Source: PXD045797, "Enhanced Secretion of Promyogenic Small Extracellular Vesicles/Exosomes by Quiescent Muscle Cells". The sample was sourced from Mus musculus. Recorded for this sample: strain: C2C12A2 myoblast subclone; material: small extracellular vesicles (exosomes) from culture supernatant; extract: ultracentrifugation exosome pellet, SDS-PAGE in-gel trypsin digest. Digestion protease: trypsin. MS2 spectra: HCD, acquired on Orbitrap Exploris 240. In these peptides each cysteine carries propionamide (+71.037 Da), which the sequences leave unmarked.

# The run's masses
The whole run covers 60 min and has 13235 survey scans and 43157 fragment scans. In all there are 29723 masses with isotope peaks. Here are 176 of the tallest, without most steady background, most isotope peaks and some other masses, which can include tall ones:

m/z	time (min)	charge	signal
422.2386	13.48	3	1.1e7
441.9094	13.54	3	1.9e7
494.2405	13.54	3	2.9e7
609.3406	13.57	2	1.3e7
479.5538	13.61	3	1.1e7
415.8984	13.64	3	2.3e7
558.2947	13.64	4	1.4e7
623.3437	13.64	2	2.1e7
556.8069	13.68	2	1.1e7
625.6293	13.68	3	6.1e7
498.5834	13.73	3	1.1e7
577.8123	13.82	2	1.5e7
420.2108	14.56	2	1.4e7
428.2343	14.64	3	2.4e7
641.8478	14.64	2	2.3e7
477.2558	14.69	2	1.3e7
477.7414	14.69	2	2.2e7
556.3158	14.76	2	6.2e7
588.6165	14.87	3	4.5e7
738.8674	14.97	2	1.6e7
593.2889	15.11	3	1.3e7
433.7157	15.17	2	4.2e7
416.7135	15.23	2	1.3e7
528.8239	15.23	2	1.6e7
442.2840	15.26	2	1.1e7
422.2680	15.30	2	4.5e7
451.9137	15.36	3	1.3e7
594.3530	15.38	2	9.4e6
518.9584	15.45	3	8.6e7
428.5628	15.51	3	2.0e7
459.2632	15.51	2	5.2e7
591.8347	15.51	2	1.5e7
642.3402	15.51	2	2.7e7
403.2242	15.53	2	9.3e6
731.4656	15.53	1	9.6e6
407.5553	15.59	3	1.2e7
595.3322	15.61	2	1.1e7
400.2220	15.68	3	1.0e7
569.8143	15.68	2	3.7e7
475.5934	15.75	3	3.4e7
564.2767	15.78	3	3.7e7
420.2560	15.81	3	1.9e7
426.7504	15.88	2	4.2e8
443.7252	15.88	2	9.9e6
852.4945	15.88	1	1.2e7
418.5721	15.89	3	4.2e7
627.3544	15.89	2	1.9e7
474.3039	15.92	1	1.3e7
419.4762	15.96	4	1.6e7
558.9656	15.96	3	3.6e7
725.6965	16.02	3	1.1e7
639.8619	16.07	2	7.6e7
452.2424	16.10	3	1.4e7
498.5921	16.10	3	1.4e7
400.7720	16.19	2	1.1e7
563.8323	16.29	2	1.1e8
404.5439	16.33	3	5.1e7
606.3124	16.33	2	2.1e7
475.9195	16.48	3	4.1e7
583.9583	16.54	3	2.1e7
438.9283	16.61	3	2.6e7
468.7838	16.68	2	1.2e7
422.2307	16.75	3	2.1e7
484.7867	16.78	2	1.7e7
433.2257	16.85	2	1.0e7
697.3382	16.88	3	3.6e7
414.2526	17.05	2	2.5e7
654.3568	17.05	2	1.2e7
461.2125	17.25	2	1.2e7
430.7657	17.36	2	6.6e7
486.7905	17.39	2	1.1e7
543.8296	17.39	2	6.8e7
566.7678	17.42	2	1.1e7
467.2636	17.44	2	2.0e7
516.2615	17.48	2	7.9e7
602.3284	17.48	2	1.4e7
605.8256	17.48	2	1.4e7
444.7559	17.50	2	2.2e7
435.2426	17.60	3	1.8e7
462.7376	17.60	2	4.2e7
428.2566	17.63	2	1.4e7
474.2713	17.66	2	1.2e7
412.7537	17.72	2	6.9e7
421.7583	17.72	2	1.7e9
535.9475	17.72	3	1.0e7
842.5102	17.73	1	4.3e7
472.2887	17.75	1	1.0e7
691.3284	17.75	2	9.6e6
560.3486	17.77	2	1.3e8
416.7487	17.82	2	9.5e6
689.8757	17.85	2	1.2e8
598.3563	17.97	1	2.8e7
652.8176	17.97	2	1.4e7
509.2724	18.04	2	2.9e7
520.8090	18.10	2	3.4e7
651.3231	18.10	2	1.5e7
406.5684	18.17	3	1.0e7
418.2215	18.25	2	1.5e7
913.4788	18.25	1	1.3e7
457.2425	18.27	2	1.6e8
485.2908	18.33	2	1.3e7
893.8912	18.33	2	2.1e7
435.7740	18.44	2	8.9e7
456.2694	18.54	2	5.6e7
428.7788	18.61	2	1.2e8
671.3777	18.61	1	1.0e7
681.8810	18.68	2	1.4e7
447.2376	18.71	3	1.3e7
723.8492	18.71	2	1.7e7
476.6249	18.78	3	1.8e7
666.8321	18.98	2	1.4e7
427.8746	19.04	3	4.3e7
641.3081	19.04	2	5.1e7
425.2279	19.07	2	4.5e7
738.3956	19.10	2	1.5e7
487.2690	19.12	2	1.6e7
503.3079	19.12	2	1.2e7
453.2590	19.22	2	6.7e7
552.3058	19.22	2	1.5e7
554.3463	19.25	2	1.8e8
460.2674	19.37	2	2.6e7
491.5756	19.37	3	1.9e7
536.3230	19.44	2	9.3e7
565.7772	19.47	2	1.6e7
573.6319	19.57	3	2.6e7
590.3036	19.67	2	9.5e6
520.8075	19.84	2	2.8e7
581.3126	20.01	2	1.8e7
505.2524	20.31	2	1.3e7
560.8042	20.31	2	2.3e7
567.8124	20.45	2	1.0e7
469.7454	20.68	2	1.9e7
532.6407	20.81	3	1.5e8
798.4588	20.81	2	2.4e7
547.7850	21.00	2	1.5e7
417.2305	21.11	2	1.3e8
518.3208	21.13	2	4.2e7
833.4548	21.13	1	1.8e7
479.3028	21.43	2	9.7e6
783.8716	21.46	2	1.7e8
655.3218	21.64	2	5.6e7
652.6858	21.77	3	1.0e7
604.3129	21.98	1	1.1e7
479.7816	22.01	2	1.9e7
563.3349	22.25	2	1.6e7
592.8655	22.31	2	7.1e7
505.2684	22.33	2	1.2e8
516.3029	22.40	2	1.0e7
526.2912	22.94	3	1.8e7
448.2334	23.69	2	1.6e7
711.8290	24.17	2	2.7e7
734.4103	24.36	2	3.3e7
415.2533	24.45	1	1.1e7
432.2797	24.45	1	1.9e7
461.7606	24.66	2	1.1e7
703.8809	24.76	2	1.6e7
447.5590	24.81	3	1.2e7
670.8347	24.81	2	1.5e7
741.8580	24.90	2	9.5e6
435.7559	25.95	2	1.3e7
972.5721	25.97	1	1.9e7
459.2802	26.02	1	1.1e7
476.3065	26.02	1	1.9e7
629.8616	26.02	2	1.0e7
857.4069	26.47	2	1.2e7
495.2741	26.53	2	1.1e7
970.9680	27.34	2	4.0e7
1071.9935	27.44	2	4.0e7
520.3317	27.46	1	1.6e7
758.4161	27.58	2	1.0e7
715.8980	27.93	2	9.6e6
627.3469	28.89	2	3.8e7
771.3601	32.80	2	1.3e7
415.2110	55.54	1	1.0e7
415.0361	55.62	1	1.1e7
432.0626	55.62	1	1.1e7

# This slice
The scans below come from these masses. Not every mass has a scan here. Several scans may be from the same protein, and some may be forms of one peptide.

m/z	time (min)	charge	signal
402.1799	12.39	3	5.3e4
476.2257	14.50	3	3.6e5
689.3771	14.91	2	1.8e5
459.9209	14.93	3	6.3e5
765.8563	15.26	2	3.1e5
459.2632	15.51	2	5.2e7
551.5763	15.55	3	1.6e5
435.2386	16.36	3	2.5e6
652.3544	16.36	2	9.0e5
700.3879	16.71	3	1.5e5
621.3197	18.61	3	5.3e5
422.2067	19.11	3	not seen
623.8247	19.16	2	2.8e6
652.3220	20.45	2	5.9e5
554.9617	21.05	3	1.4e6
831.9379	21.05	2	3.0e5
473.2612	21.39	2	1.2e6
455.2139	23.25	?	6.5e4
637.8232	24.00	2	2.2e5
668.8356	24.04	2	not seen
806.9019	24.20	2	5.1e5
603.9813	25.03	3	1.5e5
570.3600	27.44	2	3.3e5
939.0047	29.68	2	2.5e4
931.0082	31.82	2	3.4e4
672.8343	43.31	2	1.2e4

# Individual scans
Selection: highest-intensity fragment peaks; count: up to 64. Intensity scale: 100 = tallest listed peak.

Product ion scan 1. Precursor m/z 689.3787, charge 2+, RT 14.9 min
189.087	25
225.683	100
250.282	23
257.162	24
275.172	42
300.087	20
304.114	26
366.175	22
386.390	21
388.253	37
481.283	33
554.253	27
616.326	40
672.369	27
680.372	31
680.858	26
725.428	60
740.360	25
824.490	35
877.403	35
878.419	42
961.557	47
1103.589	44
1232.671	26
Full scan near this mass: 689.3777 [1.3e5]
Call: SESLHVSHILQK
ID confidence: 99%
Peak labels: 189.087 [a2], 257.162 [y2-18], 275.172 [y2], 304.114 [b3], 388.253 [y3], 481.283 [y8^2], 554.253 [b5], 616.326 [b11^2], 680.372 [prec-18^2], 680.858 [prec-17^2], 725.428 [y6], 740.360 [b7], 824.490 [y7], 877.403 [b8], 961.557 [y8], 1103.589 [b10]

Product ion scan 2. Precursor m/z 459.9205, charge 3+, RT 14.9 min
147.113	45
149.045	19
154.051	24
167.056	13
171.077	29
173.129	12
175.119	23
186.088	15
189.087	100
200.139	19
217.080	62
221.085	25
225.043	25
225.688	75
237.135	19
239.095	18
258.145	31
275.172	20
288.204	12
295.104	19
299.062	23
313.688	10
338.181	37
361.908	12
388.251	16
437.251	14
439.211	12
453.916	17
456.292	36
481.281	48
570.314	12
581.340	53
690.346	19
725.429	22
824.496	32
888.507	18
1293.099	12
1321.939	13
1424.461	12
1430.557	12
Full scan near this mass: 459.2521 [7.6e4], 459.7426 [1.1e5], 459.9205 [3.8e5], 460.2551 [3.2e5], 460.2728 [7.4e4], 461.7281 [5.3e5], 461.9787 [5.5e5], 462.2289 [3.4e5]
The same neutral mass as scan 1, at another charge and at about the same time. Recurring here: scan 1's y2, y3, y6, y7 and y8^2.
Call: SESLHVSHILQK
ID confidence: 99%
Peak labels: 147.113 [y1], 189.087 [a2], 217.080 [b2], 237.135 [int(HV)], 258.145 [y2-17], 275.172 [y2], 338.181 [int(SLH)], 388.251 [y3], 437.251 [int(SLHV)], 439.211 [b8^2], 453.916 [prec-18^3], 481.281 [y8^2], 581.340 [y10^2], 725.429 [y6], 824.496 [y7]

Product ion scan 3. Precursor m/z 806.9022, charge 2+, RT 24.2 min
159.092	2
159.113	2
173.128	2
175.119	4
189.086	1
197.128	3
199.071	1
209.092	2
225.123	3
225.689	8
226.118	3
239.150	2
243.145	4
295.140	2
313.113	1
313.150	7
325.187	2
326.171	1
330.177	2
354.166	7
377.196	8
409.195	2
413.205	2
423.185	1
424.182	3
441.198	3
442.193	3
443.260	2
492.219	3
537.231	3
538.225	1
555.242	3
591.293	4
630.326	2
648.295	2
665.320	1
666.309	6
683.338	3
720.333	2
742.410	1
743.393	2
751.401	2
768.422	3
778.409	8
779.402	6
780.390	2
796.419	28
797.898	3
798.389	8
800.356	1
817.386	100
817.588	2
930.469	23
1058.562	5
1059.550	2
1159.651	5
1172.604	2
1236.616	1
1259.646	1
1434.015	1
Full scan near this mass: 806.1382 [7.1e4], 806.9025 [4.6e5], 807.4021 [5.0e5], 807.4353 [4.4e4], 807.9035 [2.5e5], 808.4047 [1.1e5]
Call: [Gln->pyro-Glu]-QLESNKIPEVDMAR
ID confidence: 99%
Peak labels: 175.119 [y1], 197.128 [a2], 225.123 [b2], 243.145 [int(NK)], 326.171 [a3], 330.177 [int(SNK)], 354.166 [b3], 377.196 [y3], 409.195 [y7^2], 413.205 [a4], 423.185 [b4-18], 441.198 [b4], 443.260 [int(SNKI)], 492.219 [y4], 537.231 [b5-18], 555.242 [b5], 591.293 [y5], 630.326 [y11^2], 665.320 [b6-18], 666.309 [b6-17], 683.338 [b6], 720.333 [y6], 768.422 [a7], 778.409 [b7-18], 779.402 [b7-17], 796.419 [b7], 797.898 [prec-18^2], 798.389 [prec-17^2], 800.356 [y7-17], 817.386 [y7], 930.469 [y8], 1058.562 [y9], 1172.604 [y10], 1236.616 [b11], 1259.646 [y11]

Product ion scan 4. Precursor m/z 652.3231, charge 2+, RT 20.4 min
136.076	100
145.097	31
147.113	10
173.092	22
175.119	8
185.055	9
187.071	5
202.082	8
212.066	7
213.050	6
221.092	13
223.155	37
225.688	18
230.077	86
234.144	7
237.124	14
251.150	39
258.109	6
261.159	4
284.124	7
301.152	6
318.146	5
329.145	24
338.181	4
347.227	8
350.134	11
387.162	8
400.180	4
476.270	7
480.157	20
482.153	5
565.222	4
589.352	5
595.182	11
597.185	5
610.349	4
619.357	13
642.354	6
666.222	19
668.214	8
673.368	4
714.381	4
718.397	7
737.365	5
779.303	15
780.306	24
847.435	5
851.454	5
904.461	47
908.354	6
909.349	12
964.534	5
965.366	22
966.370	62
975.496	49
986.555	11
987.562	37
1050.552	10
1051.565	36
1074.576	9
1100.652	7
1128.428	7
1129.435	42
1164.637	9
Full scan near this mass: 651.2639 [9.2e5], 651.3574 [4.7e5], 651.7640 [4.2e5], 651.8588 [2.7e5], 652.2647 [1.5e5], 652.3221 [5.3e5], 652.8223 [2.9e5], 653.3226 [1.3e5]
Call: DNVAGEELELSK
ID confidence: 99%
Peak labels: 147.113 [y1], 202.082 [a2], 212.066 [b2-18], 213.050 [b2-17], 230.077 [b2], 234.144 [y2], 258.109 [int(AGE)], 301.152 [a3], 329.145 [b3], 347.227 [y3], 400.180 [b4], 476.270 [y4], 589.352 [y5], 718.397 [y6], 847.435 [y7], 904.461 [y8], 975.496 [y9], 1074.576 [y10]

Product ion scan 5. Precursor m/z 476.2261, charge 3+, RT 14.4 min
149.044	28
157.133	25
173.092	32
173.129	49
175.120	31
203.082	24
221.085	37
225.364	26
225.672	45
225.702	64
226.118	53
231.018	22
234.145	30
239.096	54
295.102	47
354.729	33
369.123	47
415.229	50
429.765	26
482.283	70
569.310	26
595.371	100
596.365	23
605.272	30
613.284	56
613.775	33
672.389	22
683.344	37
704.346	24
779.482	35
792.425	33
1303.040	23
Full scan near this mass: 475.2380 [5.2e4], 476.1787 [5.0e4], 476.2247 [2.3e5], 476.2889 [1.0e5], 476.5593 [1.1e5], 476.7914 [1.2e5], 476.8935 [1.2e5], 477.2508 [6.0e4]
Call: SIRPDNMSEYSK
ID confidence: 90%
Peak labels: 173.129 [a2], 234.145 [y2], 569.310 [b5], 605.272 [y10-17^2], 613.284 [y5], 613.775 [y10^2], 683.344 [b6]

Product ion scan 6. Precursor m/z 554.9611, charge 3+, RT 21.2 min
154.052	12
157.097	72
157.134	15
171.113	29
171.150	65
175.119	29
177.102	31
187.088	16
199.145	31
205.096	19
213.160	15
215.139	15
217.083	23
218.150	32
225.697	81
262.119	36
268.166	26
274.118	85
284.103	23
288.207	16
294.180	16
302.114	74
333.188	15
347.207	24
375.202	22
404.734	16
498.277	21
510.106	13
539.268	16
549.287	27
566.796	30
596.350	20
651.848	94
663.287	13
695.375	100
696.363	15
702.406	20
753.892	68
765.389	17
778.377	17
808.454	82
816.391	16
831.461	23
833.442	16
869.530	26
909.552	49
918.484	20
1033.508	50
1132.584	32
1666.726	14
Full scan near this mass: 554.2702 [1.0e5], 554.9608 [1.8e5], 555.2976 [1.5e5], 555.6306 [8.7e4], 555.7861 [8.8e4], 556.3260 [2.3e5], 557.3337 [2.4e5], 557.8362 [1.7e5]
Call: GVGFGLVDSEKDAAVAK
ID confidence: 99%
Peak labels: 157.097 [b2], 218.150 [y2], 262.119 [int(GFG)], 375.202 [int(GFGL)], 549.287 [prec-17^3], 566.796 [y11^2], 651.848 [y13^2], 702.406 [y7], 753.892 [y15^2], 831.461 [y8], 918.484 [y9], 1033.508 [y10], 1132.584 [y11]

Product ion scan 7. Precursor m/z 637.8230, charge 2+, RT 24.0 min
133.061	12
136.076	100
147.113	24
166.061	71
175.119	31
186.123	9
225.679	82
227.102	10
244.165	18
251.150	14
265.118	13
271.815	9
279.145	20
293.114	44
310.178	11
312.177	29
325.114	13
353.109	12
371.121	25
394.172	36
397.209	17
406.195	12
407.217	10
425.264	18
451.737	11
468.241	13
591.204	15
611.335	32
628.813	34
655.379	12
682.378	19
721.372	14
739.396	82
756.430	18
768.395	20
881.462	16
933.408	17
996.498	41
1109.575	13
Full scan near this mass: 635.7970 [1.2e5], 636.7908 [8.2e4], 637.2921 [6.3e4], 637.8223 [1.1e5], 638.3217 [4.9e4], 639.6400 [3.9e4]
Call: [Formyl]-HLDLSNVASYK
ID confidence: 90%
Peak labels: 136.076 [imm(Y)], 147.113 [y1], 166.061 [b1], 251.150 [a2], 279.145 [b2], 310.178 [y2], 394.172 [b3], 397.209 [y3], 468.241 [y4], 628.813 [prec-18^2], 768.395 [y7], 881.462 [y8], 996.498 [y9], 1109.575 [y10]

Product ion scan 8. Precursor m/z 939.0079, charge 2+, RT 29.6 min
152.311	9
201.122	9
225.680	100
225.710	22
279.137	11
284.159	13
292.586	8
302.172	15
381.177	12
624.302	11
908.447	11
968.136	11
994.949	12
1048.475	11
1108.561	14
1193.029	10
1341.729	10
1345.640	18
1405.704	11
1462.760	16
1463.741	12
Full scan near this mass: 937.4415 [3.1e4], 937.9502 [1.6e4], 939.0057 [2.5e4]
Call: SLTLGPSLSLGNISGVSM[Oxidation]K
ID confidence: 90%
Peak labels: 201.122 [b2], 284.159 [b3-18], 302.172 [b3], 381.177 [y3], 624.302 [y6], 908.447 [y9], 1108.561 [y11], 1341.729 [y14-64], 1462.760 [y15]

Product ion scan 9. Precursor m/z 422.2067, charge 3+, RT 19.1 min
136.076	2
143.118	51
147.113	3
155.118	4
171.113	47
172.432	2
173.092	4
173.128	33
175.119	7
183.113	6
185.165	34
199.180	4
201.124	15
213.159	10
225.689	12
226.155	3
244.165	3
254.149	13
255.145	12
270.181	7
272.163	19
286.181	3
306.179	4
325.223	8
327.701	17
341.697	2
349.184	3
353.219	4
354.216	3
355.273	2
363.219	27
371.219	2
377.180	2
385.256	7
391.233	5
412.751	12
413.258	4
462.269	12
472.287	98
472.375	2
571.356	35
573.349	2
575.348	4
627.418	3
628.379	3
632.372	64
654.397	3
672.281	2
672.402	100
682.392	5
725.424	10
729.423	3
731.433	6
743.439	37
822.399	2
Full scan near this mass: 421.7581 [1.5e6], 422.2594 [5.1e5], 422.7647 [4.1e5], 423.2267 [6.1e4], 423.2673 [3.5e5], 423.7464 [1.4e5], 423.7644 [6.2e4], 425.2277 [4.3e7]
Call: not identified
Seems to contain ions of: VATVSLPR/2 at m/z 421.76, with 171.113 [b2], 175.119 [y1], 385.256 [y3], 472.287 [y4], 571.356 [y5], 672.402 [y6], 743.439 [y7]

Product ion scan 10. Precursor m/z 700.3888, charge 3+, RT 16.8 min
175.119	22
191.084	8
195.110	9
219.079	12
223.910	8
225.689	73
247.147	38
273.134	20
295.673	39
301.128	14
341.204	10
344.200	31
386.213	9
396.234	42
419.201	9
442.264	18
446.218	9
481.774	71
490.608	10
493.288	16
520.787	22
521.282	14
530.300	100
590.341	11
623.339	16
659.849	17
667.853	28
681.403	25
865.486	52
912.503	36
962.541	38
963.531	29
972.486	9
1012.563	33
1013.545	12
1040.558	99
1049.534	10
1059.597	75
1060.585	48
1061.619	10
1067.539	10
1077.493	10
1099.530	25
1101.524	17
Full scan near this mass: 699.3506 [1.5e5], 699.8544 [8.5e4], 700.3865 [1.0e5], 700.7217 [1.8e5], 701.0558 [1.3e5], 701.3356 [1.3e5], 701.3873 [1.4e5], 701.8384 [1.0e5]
Call: RAPAPPPPQQPPPSPVVPNR
ID confidence: 99%
Peak labels: 175.119 [y1], 195.110 [int(PP)], 247.147 [b5^2], 295.673 [b6^2], 341.204 [y6^2], 344.200 [b7^2], 386.213 [y3], 396.234 [b4], 481.774 [y9^2], 493.288 [b5], 520.787 [b10^2], 530.300 [y10^2], 590.341 [b6], 681.403 [y6], 865.486 [y8], 912.503 [b9], 962.541 [y9], 1012.563 [a10], 1040.558 [b10], 1059.597 [y10]

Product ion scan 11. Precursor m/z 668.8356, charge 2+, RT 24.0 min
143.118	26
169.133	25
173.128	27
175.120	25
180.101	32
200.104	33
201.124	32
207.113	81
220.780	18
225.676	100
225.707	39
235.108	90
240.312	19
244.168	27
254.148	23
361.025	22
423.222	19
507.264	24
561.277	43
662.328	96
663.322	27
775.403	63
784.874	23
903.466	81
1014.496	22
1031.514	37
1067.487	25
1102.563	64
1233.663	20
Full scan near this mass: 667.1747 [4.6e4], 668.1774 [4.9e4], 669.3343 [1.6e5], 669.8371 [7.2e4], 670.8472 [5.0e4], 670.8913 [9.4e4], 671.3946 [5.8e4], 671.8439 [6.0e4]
Call: AYAQQLTEWAR
ID confidence: 99%
Peak labels: 175.120 [y1], 200.104 [int(AQ)], 207.113 [a2], 235.108 [b2], 507.264 [y8-18^2], 561.277 [y4], 662.328 [y5], 775.403 [y6], 903.466 [y7], 1014.496 [y8-17], 1031.514 [y8], 1102.563 [y9]

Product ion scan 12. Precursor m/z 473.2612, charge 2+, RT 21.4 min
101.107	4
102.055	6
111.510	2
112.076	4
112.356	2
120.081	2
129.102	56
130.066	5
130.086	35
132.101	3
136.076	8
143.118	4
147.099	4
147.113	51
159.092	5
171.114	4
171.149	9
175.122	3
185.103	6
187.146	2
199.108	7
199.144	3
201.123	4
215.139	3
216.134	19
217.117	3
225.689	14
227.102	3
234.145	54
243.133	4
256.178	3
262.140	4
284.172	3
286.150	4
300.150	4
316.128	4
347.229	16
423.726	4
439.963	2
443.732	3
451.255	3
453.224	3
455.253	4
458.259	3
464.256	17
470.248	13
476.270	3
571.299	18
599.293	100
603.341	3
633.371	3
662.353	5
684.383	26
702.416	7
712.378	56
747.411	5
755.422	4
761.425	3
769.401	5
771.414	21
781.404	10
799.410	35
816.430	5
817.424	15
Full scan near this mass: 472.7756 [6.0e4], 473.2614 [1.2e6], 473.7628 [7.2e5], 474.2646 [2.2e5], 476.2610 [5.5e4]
Call: [Formyl]-RVWELSK
ID confidence: 90%
Peak labels: 101.107 [imm(K)], 102.055 [imm(E)], 129.102 [y1-18], 130.086 [y1-17], 147.113 [y1], 159.092 [imm(W)], 185.103 [b1], 201.123 [int(LS)], 215.139 [int(EL-28)], 216.134 [y2-18], 217.117 [y2-17], 234.145 [y2], 243.133 [int(EL)], 256.178 [a2], 284.172 [b2], 300.150 [b4^2], 316.128 [int(WE)], 347.229 [y3], 453.224 [b3-17], 458.259 [y4-18], 464.256 [prec-18^2], 470.248 [b3], 476.270 [y4], 571.299 [a4], 599.293 [b4], 662.353 [y5], 684.383 [a5], 712.378 [b5], 761.425 [y6], 771.414 [a6], 781.404 [b6-18], 799.410 [b6]

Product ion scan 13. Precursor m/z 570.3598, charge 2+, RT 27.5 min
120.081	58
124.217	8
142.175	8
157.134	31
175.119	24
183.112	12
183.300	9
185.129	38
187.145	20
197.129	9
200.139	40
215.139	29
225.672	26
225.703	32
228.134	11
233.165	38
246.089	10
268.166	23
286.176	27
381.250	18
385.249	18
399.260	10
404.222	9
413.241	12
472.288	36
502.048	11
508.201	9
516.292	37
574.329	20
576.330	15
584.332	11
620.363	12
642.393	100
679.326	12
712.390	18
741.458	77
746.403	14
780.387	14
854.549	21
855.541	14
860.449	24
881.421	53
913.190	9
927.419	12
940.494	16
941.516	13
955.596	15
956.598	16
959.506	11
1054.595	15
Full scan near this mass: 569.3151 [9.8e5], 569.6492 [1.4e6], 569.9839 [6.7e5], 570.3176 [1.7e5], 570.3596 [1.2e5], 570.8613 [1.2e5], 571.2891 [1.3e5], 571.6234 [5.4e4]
Call: ALTLVAVSPLR
ID confidence: 99%
Peak labels: 157.134 [a2], 175.119 [y1], 185.129 [b2], 268.166 [b3-18], 286.176 [b3], 381.250 [b4-18], 399.260 [b4], 472.288 [y4], 642.393 [y6], 741.458 [y7], 854.549 [y8], 955.596 [y9], 956.598 [y9 13C]

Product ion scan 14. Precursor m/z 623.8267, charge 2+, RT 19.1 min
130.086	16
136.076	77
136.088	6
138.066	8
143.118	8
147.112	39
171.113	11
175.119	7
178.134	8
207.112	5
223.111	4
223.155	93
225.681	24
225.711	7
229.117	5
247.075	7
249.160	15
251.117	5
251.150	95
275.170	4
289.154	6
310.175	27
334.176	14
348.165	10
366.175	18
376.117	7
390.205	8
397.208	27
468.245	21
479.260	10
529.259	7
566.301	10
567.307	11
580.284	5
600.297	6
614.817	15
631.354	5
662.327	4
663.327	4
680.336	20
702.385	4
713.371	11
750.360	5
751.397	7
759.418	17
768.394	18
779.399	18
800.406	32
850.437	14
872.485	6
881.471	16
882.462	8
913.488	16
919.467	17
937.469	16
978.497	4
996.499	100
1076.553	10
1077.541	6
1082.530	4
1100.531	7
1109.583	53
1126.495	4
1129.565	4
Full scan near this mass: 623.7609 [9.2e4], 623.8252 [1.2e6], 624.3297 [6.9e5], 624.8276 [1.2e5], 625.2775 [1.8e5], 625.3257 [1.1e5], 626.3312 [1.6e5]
Against scan 7, this peptide measures about 27.99 Da lighter. Shared peaks include that scan's y1, y2, y3, y4, y7, y8, y9 and y10. Shifted by that mass: that scan's b2 to 251.150, b3 to 366.175.
Call: HLDLSNVASYK
ID confidence: 99%
Peak labels: 130.086 [y1-17], 136.076 [imm(Y)], 143.118 [int(VA-28)], 147.112 [y1], 171.113 [int(VA)], 223.155 [a2], 229.117 [int(LD)], 251.150 [b2], 310.175 [y2], 348.165 [b3-18], 366.175 [b3], 390.205 [b7^2], 397.208 [y3], 468.245 [y4], 479.260 [b4], 567.307 [y5], 614.817 [prec-18^2], 662.327 [b6-18], 680.336 [b6], 768.394 [y7], 779.399 [b7], 850.437 [b8], 881.471 [y8], 919.467 [b9-18], 937.469 [b9], 978.497 [y9-18], 996.499 [y9], 1082.530 [b10-18], 1100.531 [b10], 1109.583 [y10]

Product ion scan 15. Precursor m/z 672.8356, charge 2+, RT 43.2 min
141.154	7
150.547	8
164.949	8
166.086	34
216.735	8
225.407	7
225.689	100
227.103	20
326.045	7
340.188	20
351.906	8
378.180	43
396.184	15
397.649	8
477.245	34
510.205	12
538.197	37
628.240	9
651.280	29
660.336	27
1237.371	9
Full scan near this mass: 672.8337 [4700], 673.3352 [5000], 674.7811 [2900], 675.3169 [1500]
Call: unassigned

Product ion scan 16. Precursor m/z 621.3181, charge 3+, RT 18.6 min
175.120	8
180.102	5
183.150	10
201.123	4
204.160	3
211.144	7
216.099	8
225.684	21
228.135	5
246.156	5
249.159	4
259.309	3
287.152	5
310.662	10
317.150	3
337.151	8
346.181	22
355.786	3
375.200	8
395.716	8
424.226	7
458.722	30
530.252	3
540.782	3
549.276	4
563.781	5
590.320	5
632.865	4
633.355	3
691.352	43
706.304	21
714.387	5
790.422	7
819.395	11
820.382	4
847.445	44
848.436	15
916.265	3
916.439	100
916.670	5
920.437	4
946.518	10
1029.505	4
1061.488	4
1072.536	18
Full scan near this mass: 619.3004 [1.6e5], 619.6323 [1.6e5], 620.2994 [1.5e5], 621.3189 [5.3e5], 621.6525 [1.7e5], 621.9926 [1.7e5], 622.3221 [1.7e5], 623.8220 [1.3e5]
Call: HVSPAGAAVGVPLSEDEAR
ID confidence: 99%
Peak labels: 175.120 [y1], 183.150 [int(PL-28)], 201.123 [int(LS)], 211.144 [int(PL)], 228.135 [int(AVG)], 246.156 [y2], 310.662 [b7^2], 346.181 [b8^2], 375.200 [y3], 395.716 [b9^2], 424.226 [b10^2], 458.722 [y8^2], 549.276 [b6], 691.352 [b8], 706.304 [y6], 790.422 [b9], 819.395 [y7], 847.445 [b10], 916.439 [y8], 946.518 [b11], 1072.536 [y10]

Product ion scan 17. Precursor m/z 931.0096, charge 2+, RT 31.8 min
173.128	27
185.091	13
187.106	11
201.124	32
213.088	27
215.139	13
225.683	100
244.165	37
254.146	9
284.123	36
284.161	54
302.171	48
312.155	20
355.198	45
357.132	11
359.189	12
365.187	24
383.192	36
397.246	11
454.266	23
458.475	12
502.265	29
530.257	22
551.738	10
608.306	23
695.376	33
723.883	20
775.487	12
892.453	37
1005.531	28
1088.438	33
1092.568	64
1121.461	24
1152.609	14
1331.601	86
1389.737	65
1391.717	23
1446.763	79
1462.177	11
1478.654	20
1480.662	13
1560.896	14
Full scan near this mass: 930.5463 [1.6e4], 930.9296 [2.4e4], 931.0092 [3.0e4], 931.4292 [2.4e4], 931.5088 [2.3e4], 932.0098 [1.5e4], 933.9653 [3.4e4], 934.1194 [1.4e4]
Against scan 8, the neutral mass is about 16.00 Da lighter. Shared peaks include scan 8's b2 and b3. Shifted by that mass: scan 8's y3 to 365.187, y6 to 608.306, y9 to 892.453, y11 to 1092.568, y15 to 1446.763.
Call: SLTLGPSLSLGNISGVSMK
ID confidence: 99%
Peak labels: 173.128 [a2], 185.091 [int(PS)], 187.106 [int(VS)], 201.124 [b2], 215.139 [int(LT)], 284.161 [b3-18], 302.171 [b3], 355.198 [int(LGPS)], 365.187 [y3], 397.246 [b4-18], 454.266 [b5-18], 608.306 [y6], 695.376 [y14^2], 723.883 [y15^2], 892.453 [y9], 1005.531 [y10], 1092.568 [y11], 1389.737 [y14], 1446.763 [y15]

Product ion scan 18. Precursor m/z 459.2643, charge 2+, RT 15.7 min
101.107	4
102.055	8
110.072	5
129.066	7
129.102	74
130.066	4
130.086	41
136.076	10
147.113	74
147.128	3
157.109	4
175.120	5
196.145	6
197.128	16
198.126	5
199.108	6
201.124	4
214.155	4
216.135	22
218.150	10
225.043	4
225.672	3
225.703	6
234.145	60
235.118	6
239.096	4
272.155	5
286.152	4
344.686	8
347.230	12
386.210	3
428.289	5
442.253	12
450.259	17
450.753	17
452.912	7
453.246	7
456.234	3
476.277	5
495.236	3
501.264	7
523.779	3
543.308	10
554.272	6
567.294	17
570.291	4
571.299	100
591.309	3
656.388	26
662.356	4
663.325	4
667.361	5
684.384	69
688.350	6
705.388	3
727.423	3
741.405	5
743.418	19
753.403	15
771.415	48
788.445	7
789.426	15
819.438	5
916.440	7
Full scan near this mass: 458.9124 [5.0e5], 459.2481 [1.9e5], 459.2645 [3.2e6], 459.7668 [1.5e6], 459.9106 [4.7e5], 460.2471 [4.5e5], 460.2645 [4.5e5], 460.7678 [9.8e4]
Against scan 12, the neutral mass is about 27.99 Da lighter. Recurring here: that scan's y1, y2, y3, y4 and y5. Moved by the same mass, divided by the ion's charge: that scan's b3 to 442.253, b4 to 571.299, b4^2 to 286.152, b5 to 684.384, b6 to 771.415.
Call: RVWELSK
ID confidence: 99%
Peak labels: 101.107 [imm(K)], 102.055 [imm(E)], 129.102 [y1-18], 130.086 [y1-17], 147.113 [y1], 201.124 [int(LS)], 216.135 [y2-18], 234.145 [y2], 286.152 [b4^2], 347.230 [y3], 386.210 [b6^2], 442.253 [b3], 450.259 [prec-18^2], 450.753 [prec-17^2], 476.277 [y4], 543.308 [a4], 554.272 [b4-17], 571.299 [b4], 656.388 [a5], 662.356 [y5], 667.361 [b5-17], 684.384 [b5], 743.418 [y6-18], 753.403 [b6-18], 771.415 [b6]

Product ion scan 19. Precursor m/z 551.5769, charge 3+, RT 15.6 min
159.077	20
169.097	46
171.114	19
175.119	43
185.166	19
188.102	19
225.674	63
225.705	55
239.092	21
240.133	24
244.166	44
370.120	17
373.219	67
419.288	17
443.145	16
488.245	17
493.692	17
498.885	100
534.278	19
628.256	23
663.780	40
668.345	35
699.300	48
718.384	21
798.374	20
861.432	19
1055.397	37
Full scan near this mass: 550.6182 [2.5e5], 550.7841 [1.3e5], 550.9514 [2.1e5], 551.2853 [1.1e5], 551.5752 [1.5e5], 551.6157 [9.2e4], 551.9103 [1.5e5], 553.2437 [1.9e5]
Call: no peptide assigned

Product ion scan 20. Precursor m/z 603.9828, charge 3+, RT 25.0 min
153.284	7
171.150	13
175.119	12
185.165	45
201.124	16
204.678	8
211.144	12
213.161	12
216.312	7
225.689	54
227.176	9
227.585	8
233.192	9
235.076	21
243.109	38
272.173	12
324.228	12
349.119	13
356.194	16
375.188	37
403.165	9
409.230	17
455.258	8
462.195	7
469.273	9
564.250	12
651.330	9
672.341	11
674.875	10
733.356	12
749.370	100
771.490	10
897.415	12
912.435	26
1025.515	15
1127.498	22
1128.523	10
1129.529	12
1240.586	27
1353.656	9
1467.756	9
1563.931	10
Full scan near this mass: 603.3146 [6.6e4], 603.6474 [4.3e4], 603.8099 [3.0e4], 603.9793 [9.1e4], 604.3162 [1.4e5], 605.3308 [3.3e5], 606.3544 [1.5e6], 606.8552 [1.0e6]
Call: M[Oxidation]SNIPLLLYPQDHPR
ID confidence: 99%
Peak labels: 175.119 [y1], 235.076 [b2], 272.173 [y2], 324.228 [int(IPL)], 349.119 [b3], 375.188 [y6^2], 409.230 [y3], 672.341 [b6], 674.875 [y11^2], 749.370 [y6], 912.435 [y7], 1025.515 [y8]

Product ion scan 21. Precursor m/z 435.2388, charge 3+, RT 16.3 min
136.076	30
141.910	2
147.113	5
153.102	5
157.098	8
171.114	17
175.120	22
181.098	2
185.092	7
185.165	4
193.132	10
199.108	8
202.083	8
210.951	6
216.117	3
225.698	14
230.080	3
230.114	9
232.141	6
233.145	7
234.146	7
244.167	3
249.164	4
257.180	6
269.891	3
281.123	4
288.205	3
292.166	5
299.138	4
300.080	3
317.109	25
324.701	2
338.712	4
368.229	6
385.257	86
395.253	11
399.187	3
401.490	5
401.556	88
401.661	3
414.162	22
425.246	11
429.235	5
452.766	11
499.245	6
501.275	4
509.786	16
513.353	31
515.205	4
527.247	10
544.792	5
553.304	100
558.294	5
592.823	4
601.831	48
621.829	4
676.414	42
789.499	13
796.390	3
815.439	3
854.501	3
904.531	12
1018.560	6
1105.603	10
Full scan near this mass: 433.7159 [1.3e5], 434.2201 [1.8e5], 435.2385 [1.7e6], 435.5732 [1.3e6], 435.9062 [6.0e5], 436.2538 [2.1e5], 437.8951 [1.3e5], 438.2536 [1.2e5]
Call: TPSNDLYKPLR
ID confidence: 99%
Peak labels: 136.076 [imm(Y)], 157.098 [int(PS-28)], 171.114 [a2], 175.120 [y1], 181.098 [b2-18], 185.092 [int(PS)], 193.132 [y3^2], 199.108 [b2], 202.083 [int(SN)], 230.080 [int(ND)], 257.180 [y4^2], 281.123 [int(PSN-18)], 288.205 [y2], 292.166 [int(YK)], 299.138 [int(PSN)], 317.109 [int(SND)], 338.712 [y5^2], 368.229 [y3-17], 385.257 [y3], 395.253 [y6^2], 401.556 [y10^3], 414.162 [int(PSND)], 429.235 [prec-18^3], 452.766 [y7^2], 501.275 [y8-17^2], 509.786 [y8^2], 513.353 [y4], 515.205 [b5], 527.247 [int(PSNDL)], 544.792 [y9-17^2], 553.304 [y9^2], 592.823 [y10-18^2], 601.831 [y10^2], 676.414 [y5], 789.499 [y6], 904.531 [y7], 1018.560 [y8], 1105.603 [y9]

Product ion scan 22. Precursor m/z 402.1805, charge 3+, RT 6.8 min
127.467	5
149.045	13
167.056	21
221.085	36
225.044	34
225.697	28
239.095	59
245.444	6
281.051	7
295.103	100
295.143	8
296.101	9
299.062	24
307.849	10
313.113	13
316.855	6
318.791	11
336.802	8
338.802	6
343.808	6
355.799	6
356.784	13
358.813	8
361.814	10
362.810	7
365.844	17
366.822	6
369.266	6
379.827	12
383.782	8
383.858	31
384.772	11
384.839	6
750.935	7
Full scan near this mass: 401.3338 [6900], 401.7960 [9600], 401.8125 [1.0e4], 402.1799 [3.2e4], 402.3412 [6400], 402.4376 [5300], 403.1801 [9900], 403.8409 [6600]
Call: unassigned

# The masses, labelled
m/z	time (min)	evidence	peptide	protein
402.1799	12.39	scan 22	unassigned	-
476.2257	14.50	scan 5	SIRPDNMSEYSK	Hdac1 (or a close relative)
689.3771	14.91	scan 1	SESLHVSHILQK	Serpine2
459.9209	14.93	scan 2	SESLHVSHILQK	Serpine2
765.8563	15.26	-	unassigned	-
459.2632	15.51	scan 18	RVWELSK	-
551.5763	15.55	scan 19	unassigned	-
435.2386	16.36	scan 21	TPSNDLYKPLR	Pdcd6ip
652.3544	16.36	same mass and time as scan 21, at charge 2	TPSNDLYKPLR	Pdcd6ip
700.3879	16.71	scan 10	RAPAPPPPQQPPPSPVVPNR	Cobl
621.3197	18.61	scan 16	HVSPAGAAVGVPLSEDEAR	Atic
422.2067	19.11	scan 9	unassigned	-
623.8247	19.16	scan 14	HLDLSNVASYK	Pacsin2
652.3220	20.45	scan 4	DNVAGEELELSK	Cobl
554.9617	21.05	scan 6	GVGFGLVDSEKDAAVAK	Casq1
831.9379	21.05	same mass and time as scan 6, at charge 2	GVGFGLVDSEKDAAVAK	Casq1
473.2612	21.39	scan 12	[Formyl]-RVWELSK	-
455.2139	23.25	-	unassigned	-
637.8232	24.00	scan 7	[Formyl]-HLDLSNVASYK	Pacsin2
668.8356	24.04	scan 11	AYAQQLTEWAR	Pacsin2
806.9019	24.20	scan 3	[Gln->pyro-Glu]-QLESNKIPEVDMAR	Psap
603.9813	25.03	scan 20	M[Oxidation]SNIPLLLYPQDHPR	Psap
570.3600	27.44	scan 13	ALTLVAVSPLR	a variant or close relative of Cand2
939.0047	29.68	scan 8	SLTLGPSLSLGNISGVSM[Oxidation]K	Cobl
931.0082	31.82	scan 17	SLTLGPSLSLGNISGVSMK	Cobl
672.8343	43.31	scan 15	unassigned	-

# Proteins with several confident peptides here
- Scans 3 and 20: 2 peptides of Prosaposin (Psap, Q61207). These scans cover residues 152-165 and 171-185 of its 557 residues.
- Scans 4, 8, 10 and 17: 3 peptides of Protein cordon-bleu (Cobl, Q5NBX1). These scans cover residues 200-211, 301-319 and 359-378 of its 1337 residues.
- Scans 7, 11 and 14: 2 peptides of Protein kinase C and casein kinase substrate in neurons protein 2 (Pacsin2, Q9WVE8). These scans cover residues 54-64 and 254-264 of its 486 residues.